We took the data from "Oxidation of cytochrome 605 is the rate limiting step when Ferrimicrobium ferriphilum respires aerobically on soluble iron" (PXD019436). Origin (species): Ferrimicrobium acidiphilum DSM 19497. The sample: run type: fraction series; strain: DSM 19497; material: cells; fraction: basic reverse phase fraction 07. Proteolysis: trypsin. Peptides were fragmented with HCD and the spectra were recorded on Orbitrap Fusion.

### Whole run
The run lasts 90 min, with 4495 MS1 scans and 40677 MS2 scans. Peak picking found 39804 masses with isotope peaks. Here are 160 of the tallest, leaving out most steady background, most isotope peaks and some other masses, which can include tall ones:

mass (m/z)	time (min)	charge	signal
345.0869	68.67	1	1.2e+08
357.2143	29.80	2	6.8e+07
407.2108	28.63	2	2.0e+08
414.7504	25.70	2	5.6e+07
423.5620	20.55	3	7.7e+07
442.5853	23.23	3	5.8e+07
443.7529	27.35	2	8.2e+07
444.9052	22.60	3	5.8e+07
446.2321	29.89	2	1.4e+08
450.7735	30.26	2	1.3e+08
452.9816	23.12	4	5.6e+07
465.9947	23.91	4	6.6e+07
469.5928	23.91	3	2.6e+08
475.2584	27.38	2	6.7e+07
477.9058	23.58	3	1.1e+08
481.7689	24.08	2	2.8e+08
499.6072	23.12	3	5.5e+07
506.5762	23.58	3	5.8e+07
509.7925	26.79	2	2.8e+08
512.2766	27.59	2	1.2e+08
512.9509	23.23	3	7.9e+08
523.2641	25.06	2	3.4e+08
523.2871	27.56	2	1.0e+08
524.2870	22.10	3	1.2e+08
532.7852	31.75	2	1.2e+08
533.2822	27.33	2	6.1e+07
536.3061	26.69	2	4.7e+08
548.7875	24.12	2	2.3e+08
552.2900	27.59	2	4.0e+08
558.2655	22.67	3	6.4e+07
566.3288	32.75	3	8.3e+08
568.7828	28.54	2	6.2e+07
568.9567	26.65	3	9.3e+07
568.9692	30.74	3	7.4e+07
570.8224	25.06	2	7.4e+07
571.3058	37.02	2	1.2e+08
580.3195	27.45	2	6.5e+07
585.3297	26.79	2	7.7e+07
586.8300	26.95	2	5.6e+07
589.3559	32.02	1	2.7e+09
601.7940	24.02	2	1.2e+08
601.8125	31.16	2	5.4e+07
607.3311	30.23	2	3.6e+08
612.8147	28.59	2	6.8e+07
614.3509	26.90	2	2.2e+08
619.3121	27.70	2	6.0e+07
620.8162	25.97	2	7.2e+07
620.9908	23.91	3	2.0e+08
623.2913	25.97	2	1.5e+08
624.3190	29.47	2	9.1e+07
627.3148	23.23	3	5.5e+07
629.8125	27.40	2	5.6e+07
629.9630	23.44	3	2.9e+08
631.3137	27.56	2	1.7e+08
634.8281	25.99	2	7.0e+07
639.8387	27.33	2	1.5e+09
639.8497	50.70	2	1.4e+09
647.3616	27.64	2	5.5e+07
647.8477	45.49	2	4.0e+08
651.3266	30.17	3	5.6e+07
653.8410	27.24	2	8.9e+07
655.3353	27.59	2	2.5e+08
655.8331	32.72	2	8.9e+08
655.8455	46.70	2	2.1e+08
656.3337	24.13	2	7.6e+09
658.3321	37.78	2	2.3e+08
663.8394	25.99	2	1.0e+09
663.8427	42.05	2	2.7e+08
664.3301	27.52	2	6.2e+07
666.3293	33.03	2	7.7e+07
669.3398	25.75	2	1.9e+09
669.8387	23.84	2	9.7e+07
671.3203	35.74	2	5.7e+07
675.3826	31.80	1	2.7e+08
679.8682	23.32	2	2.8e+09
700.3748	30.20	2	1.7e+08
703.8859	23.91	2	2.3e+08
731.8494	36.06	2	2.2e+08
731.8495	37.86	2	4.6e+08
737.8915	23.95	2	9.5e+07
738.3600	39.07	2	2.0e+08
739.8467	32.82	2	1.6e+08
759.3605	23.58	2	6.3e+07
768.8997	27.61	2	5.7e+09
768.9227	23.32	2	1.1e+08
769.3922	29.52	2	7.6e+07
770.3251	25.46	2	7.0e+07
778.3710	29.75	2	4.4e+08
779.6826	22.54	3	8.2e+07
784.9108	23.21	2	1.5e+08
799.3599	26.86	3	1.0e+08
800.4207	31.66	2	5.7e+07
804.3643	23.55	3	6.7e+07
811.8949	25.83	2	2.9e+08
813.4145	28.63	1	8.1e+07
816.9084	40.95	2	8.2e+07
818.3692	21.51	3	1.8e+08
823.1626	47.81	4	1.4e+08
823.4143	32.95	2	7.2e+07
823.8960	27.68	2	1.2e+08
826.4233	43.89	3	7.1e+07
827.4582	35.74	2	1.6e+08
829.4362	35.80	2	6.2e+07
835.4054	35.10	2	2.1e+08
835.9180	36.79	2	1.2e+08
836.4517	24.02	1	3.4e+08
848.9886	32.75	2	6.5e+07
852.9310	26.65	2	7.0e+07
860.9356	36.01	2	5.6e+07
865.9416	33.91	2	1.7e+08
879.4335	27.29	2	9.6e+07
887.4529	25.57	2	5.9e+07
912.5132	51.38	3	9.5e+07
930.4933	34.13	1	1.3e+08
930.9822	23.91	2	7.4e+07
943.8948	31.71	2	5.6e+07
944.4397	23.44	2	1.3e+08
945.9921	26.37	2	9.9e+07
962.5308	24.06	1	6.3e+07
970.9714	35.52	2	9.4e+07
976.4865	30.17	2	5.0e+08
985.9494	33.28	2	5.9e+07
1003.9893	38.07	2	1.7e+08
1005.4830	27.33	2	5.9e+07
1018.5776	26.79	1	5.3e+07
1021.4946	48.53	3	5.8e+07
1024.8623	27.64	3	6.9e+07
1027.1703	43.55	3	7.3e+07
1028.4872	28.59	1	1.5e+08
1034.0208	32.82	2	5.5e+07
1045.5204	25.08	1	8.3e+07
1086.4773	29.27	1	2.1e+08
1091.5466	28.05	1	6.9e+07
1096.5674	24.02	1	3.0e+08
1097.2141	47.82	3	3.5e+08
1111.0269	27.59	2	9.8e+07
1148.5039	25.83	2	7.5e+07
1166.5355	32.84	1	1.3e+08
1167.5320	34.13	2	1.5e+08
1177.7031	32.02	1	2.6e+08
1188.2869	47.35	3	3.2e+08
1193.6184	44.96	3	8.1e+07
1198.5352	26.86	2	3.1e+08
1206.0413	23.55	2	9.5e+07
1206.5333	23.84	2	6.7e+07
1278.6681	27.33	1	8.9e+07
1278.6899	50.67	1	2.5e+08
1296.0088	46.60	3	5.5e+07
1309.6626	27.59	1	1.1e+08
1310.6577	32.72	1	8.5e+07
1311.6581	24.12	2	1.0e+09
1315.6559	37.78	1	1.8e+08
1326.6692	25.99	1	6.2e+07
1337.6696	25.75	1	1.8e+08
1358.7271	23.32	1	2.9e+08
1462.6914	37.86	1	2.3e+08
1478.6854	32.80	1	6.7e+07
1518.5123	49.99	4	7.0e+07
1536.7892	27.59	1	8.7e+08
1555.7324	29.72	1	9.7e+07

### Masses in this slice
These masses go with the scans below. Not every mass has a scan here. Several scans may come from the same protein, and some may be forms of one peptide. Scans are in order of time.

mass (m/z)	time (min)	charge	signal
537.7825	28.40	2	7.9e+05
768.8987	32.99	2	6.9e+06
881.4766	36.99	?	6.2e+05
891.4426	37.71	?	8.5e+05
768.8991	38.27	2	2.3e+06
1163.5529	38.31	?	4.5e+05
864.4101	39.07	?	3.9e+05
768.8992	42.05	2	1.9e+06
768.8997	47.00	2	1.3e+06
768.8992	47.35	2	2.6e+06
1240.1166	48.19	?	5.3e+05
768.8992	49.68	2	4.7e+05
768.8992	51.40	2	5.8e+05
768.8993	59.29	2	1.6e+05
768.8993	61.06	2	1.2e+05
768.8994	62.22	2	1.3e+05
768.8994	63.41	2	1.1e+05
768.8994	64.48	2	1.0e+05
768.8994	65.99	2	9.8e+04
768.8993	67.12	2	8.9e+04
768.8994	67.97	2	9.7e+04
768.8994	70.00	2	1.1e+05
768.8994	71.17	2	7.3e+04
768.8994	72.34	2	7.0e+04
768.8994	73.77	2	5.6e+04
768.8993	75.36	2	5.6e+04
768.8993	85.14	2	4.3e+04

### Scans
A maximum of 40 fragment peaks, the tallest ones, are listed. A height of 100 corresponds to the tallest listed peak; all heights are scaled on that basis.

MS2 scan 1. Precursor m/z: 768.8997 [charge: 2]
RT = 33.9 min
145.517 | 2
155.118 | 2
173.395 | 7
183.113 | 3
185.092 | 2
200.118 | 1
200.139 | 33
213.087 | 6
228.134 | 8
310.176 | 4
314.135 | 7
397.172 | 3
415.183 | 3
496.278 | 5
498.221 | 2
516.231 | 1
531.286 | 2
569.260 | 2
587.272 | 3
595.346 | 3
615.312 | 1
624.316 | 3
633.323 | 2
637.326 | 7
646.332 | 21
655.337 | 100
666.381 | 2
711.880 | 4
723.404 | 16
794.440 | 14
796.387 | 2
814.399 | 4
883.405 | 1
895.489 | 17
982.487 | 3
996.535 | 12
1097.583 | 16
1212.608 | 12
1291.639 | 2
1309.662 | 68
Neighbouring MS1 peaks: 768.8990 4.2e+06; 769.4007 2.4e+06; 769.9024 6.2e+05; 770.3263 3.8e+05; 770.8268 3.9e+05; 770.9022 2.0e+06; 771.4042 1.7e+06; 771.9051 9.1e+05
Peak labels: -
Putative peptide: none found

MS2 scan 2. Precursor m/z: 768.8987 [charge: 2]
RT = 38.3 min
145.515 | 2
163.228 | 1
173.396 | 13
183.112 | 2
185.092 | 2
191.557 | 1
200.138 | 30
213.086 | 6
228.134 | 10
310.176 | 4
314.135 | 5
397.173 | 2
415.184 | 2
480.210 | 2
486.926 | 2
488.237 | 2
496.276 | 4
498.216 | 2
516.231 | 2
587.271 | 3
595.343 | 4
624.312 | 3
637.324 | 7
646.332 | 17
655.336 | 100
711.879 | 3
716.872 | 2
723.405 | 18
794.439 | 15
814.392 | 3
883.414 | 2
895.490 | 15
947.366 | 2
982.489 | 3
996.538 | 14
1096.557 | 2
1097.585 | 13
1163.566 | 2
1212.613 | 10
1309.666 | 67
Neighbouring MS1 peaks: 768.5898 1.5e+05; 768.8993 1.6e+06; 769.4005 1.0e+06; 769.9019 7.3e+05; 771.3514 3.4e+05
Peak labels: -
Putative peptide: none found

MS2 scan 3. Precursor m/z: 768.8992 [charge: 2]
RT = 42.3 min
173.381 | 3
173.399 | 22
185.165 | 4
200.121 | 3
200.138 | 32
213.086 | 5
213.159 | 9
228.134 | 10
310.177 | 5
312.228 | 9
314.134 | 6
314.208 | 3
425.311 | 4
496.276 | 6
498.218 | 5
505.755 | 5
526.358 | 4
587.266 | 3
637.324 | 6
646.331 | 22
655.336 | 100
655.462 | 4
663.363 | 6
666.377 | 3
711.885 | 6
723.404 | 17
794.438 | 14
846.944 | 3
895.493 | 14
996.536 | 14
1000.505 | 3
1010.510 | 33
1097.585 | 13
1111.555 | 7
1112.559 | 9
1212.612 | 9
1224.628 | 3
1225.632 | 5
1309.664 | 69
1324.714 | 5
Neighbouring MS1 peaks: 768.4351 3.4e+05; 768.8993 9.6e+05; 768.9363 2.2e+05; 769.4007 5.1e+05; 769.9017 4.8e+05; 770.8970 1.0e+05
Peak labels: -
Putative peptide: unknown

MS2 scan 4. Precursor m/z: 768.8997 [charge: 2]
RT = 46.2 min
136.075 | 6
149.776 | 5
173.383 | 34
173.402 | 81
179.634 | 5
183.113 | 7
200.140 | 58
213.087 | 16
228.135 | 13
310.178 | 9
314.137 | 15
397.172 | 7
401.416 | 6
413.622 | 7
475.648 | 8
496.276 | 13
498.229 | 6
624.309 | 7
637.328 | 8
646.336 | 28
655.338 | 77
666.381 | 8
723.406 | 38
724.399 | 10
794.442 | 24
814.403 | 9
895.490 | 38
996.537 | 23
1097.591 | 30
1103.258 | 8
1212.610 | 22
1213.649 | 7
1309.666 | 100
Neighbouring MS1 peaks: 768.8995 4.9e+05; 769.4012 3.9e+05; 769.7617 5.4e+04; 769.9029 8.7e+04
Peak labels: -
Putative peptide: unidentified

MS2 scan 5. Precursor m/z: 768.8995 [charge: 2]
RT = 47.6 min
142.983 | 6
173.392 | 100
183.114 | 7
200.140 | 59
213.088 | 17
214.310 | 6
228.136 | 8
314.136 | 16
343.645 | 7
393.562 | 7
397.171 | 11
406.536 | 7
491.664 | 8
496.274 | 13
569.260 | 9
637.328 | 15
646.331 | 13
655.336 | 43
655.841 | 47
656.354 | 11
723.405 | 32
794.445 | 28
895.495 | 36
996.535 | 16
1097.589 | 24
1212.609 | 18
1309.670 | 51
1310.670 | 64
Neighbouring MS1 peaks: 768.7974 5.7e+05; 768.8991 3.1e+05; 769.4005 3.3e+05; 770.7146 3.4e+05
Peak labels: -
Putative peptide: none found

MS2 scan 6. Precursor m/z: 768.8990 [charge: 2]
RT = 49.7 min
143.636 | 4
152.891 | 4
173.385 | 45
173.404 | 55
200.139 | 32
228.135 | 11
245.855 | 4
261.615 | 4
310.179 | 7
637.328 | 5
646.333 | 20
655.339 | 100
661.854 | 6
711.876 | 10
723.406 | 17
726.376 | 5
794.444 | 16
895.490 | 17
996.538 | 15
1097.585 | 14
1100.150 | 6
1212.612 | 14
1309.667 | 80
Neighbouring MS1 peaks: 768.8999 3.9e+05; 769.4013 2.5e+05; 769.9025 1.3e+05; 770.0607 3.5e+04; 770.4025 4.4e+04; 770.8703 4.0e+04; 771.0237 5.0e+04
Peak labels: -
Putative peptide: not identified

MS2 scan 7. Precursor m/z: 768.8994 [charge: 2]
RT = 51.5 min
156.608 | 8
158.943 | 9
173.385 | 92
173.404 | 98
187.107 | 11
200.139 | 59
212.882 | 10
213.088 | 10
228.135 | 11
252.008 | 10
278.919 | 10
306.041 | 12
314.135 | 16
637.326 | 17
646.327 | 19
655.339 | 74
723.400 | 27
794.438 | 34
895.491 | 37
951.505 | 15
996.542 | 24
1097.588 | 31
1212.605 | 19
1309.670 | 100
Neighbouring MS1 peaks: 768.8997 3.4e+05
Peak labels: -
Putative peptide: no peptide assigned

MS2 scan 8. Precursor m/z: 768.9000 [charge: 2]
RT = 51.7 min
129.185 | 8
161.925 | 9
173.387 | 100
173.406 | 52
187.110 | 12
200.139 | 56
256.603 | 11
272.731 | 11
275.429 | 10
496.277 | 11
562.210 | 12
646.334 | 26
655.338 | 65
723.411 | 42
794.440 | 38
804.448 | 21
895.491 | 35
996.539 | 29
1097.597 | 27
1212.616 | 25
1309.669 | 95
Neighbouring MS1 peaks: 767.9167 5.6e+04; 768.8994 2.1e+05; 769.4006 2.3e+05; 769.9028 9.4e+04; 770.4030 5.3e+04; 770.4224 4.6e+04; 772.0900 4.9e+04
Peak labels: -
Putative peptide: no reliable match

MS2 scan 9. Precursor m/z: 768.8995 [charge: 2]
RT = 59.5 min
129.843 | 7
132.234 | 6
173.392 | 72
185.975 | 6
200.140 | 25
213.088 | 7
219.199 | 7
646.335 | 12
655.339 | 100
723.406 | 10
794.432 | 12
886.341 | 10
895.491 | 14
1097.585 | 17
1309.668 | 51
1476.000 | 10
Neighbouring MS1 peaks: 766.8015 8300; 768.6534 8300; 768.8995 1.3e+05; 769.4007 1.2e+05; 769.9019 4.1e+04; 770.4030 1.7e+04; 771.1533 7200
Peak labels: -
Putative peptide: none found

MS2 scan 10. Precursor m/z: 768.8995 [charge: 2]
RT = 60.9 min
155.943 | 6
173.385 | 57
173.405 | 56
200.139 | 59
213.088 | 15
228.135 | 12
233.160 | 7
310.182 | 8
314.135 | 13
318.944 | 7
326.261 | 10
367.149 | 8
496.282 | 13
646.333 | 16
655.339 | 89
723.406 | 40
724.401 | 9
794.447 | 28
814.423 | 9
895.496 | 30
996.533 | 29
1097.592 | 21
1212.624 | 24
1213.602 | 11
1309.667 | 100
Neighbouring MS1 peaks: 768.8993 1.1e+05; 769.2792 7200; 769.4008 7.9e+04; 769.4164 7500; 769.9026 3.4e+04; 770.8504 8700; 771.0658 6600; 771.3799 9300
Peak labels: -
Putative peptide: no confident match

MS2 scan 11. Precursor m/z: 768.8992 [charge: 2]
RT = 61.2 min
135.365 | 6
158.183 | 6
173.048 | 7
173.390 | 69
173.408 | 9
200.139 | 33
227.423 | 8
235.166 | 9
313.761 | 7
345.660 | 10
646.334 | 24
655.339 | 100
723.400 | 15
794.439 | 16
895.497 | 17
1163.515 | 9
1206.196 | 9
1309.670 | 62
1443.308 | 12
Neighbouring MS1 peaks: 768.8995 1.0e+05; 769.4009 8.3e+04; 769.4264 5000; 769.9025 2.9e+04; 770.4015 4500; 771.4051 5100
Peak labels: -
Putative peptide: unidentified

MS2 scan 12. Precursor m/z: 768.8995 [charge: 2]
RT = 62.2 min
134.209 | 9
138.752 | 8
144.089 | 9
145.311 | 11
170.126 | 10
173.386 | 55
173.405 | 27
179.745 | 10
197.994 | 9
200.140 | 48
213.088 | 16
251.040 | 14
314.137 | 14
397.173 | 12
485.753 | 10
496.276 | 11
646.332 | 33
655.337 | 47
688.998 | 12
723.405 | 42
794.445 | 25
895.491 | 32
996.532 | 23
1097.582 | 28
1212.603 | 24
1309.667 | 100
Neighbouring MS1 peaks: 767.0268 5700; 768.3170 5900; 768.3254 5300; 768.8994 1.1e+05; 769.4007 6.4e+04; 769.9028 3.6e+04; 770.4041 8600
Peak labels: -
Putative peptide: unidentified

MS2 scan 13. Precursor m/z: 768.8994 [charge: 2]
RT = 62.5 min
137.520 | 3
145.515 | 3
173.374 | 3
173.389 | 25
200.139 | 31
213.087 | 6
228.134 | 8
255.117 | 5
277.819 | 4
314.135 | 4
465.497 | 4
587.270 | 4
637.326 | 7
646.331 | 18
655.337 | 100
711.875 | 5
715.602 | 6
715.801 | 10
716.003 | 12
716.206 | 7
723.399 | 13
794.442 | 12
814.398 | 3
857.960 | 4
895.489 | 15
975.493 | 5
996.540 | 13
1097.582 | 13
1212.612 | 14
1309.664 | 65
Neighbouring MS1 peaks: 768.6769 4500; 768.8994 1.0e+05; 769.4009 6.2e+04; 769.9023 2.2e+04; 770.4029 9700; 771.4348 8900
Peak labels: -
Putative peptide: unidentified

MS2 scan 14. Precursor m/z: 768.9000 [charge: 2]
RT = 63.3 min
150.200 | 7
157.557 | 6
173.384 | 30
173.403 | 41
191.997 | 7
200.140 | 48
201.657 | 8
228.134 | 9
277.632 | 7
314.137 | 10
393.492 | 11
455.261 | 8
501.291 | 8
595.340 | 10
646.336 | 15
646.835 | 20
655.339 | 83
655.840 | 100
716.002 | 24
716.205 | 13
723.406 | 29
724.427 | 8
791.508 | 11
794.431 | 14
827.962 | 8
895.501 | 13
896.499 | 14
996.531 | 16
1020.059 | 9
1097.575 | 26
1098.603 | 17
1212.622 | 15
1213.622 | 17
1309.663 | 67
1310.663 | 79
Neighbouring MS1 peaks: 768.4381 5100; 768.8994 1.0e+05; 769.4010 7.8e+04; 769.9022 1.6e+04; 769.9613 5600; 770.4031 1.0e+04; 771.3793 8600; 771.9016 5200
Peak labels: -
Putative peptide: no confident match

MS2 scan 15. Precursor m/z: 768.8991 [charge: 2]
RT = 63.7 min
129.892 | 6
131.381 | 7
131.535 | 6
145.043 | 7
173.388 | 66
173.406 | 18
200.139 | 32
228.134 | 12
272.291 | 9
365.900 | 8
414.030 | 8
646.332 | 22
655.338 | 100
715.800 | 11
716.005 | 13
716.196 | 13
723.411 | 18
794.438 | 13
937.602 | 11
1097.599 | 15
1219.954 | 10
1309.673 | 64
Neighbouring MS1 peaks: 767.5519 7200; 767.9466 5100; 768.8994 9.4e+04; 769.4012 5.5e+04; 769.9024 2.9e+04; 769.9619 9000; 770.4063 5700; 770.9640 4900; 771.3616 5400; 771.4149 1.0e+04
Peak labels: -
Putative peptide: unidentified

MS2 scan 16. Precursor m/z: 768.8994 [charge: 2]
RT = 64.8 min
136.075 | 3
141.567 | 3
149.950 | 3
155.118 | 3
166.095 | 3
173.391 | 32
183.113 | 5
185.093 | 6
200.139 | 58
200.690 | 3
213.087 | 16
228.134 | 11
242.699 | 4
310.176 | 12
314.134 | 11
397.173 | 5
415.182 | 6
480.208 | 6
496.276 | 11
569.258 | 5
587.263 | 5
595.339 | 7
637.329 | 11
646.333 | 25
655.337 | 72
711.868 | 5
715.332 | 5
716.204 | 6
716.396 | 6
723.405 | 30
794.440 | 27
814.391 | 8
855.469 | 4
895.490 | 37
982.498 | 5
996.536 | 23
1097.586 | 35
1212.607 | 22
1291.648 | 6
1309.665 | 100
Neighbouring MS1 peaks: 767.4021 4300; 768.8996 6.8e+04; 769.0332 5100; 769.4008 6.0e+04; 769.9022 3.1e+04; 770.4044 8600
Peak labels: -
Putative peptide: unidentified

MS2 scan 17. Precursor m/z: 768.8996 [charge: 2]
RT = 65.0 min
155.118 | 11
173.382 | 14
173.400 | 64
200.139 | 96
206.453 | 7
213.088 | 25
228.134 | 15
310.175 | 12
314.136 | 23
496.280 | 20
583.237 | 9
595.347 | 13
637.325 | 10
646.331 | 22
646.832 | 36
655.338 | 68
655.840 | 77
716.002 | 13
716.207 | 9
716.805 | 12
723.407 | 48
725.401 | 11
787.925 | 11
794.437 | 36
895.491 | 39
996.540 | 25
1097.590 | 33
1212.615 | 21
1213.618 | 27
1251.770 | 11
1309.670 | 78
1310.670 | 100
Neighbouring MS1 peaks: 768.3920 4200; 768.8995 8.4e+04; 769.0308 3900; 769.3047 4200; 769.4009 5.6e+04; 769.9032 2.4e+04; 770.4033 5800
Peak labels: -
Putative peptide: unidentified

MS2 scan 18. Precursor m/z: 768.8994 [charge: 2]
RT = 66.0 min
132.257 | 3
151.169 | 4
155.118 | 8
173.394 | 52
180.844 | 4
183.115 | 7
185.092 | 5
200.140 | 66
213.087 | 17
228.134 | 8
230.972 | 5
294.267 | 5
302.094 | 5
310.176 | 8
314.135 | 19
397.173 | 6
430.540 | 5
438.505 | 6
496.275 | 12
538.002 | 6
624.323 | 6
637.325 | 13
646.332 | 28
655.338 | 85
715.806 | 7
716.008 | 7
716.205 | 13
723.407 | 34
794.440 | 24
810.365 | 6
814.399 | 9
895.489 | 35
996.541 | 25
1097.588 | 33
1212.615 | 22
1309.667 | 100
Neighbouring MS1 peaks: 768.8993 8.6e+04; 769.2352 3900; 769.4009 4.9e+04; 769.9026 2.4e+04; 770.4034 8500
Peak labels: -
Putative peptide: not identified

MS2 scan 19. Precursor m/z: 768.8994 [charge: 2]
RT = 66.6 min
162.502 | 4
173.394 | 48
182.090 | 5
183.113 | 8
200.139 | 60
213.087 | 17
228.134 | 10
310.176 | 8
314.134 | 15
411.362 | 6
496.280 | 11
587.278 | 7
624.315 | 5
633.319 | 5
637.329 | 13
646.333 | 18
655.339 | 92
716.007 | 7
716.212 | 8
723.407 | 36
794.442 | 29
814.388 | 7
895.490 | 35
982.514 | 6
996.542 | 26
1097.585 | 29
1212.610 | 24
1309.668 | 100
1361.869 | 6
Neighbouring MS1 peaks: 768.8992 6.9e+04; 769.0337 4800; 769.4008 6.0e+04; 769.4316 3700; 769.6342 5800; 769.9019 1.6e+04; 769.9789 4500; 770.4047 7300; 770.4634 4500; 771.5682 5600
Peak labels: -
Putative peptide: unassigned

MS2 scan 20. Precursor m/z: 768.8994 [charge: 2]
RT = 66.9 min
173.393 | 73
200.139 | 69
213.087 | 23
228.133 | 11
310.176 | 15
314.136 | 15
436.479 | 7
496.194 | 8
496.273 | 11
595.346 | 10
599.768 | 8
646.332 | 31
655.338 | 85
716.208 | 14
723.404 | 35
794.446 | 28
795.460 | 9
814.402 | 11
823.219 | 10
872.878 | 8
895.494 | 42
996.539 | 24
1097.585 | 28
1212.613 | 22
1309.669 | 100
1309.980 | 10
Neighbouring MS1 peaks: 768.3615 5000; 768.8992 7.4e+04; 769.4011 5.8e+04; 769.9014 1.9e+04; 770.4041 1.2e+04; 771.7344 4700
Peak labels: -
Putative peptide: no peptide assigned

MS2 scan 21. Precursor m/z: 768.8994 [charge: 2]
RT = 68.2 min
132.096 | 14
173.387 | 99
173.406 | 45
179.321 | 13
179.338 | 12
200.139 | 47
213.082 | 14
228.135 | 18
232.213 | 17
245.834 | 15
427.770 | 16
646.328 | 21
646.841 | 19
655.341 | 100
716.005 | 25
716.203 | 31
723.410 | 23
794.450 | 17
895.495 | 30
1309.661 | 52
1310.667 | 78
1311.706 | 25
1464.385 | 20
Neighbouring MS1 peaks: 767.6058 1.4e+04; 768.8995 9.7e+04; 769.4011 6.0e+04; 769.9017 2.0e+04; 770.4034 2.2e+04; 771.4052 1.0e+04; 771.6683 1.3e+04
Peak labels: -
Putative peptide: none found

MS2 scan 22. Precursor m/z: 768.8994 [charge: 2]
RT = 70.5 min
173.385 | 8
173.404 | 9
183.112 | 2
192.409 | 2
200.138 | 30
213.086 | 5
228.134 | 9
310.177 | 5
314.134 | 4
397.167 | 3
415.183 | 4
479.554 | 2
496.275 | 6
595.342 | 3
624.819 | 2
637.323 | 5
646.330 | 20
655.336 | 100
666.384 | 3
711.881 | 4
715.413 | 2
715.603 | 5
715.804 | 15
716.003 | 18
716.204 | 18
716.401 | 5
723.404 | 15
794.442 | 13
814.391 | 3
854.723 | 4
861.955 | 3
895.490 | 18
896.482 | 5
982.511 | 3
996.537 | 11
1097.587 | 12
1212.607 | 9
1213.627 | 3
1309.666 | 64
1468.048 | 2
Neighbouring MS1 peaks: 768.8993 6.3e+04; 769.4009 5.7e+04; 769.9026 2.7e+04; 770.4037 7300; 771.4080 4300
Peak labels: -
Putative peptide: no confident match

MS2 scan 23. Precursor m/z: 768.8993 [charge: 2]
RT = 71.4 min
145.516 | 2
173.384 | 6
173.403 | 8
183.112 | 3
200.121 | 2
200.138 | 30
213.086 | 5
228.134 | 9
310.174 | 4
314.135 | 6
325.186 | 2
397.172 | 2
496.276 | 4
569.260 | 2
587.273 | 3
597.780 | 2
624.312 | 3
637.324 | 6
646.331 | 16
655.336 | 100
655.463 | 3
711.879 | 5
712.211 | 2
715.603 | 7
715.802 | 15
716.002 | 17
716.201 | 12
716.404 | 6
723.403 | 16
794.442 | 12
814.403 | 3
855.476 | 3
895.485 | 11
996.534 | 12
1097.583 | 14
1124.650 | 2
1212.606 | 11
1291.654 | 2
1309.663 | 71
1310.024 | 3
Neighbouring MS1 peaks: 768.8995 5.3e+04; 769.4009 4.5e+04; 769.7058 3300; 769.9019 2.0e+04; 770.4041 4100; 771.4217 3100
Peak labels: -
Putative peptide: no reliable match

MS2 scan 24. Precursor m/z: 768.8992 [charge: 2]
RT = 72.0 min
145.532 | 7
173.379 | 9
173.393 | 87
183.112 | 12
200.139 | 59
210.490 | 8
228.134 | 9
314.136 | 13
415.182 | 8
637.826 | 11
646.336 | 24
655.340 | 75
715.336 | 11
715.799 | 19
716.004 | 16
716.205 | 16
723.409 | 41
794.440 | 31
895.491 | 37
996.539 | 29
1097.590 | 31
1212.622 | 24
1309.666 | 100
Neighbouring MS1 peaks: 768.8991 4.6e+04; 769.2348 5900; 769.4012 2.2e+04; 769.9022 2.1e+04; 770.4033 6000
Peak labels: -
Putative peptide: no peptide assigned

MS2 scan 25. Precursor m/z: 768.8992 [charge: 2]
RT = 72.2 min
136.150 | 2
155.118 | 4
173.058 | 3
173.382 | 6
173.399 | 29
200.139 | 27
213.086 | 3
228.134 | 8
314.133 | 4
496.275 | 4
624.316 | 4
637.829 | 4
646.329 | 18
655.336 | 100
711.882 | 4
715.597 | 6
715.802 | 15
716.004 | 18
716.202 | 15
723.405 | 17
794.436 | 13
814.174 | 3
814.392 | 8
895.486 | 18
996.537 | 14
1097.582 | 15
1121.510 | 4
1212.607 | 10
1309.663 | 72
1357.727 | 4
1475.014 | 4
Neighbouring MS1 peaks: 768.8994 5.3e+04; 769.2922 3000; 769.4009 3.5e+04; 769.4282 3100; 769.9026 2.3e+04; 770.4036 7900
Peak labels: -
Putative peptide: unknown

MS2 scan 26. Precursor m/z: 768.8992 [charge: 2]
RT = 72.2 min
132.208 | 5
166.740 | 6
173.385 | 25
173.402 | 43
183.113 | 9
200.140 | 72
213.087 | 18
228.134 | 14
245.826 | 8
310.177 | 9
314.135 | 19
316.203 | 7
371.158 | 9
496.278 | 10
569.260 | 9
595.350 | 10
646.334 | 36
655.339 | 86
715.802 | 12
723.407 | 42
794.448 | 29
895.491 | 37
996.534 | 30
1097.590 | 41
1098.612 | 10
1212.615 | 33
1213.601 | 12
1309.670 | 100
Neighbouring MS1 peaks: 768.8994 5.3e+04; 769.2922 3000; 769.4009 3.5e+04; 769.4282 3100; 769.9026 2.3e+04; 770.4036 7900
Peak labels: -
Putative peptide: unassigned

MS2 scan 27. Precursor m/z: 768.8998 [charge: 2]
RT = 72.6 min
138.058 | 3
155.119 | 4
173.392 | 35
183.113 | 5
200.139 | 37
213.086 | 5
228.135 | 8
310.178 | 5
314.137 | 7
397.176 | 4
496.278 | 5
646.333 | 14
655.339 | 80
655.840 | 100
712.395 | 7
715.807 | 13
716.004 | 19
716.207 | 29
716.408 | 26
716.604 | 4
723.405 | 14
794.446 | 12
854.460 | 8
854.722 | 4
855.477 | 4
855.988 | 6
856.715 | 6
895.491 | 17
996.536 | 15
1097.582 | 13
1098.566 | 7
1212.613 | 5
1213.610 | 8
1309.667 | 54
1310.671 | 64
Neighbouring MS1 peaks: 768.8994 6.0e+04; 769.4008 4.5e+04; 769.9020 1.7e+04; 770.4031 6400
Peak labels: -
Putative peptide: unassigned

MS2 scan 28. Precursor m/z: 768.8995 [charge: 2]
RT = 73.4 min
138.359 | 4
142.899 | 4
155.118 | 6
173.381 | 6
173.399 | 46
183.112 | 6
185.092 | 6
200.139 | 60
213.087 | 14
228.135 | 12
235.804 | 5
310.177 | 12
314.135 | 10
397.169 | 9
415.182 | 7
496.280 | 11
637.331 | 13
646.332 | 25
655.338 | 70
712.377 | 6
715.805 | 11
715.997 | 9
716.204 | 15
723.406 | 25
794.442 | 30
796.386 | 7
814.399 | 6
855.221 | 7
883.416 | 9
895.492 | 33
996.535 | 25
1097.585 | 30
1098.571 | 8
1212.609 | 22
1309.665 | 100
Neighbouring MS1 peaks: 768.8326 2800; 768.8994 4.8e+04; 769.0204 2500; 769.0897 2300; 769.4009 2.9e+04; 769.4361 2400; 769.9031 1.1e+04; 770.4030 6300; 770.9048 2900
Peak labels: -
Putative peptide: not identified

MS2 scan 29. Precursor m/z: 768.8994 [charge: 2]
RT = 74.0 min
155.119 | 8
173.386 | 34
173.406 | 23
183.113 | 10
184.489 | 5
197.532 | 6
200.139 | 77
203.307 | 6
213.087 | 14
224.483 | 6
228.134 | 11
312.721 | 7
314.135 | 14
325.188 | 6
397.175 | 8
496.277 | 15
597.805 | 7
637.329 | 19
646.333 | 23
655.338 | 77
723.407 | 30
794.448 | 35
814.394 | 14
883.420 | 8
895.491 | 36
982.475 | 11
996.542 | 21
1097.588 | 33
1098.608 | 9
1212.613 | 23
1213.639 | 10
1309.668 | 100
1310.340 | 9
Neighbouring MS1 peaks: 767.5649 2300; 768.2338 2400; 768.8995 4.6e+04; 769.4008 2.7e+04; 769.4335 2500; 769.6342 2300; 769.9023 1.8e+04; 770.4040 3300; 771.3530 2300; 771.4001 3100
Peak labels: -
Putative peptide: no peptide assigned

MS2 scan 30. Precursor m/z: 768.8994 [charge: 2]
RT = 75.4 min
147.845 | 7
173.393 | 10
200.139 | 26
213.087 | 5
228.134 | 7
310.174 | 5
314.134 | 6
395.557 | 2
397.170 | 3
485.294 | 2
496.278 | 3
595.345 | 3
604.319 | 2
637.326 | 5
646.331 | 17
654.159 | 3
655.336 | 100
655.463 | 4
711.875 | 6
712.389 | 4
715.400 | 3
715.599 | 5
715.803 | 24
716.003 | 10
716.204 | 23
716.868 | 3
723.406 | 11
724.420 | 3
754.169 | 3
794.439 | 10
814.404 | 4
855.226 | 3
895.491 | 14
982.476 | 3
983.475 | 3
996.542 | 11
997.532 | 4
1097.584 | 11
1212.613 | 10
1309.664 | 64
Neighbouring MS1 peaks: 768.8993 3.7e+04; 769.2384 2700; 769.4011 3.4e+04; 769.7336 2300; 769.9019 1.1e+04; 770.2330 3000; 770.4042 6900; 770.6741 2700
Peak labels: -
Putative peptide: none found

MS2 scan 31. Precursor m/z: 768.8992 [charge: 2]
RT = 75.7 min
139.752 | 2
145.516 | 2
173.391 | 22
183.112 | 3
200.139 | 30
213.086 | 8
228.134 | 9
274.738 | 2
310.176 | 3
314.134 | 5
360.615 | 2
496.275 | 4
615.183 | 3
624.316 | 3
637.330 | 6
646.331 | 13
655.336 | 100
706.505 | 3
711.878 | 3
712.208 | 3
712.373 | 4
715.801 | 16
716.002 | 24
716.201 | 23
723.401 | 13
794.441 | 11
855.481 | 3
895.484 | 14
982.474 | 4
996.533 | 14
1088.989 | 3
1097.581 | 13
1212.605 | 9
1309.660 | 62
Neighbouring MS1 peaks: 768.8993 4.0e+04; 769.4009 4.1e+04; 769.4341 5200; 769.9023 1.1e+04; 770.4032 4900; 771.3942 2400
Peak labels: -
Putative peptide: unassigned

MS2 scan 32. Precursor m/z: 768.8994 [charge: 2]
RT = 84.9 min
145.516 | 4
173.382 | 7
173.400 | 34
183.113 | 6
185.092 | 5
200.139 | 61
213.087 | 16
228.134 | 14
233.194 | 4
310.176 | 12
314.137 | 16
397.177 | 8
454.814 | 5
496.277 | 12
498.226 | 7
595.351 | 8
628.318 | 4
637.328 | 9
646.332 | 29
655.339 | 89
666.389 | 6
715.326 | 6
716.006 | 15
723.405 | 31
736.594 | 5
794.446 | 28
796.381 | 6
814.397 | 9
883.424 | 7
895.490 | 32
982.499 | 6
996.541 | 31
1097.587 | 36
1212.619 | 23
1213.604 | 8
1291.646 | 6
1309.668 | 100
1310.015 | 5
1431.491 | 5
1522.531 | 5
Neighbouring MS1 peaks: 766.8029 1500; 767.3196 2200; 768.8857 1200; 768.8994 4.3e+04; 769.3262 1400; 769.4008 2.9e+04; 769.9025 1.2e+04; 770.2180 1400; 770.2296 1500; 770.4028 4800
Peak labels: -
Putative peptide: none found

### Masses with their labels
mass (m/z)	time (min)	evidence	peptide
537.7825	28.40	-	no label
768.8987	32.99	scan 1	no label
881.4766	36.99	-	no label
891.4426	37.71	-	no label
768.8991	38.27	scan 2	no label
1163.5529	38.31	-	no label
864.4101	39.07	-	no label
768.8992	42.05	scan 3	no label
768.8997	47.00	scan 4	no label
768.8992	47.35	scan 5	no label
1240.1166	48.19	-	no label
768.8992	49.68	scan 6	no label
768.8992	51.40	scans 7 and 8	no label
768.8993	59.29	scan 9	no label
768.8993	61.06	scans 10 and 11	no label
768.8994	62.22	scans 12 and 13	no label
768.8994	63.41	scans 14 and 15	no label
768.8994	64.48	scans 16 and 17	no label
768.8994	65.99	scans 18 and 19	no label
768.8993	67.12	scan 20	no label
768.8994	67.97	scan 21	no label
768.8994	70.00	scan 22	no label
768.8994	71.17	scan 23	no label
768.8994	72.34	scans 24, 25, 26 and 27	no label
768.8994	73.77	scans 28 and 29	no label
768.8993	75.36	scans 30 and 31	no label
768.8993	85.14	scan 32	no label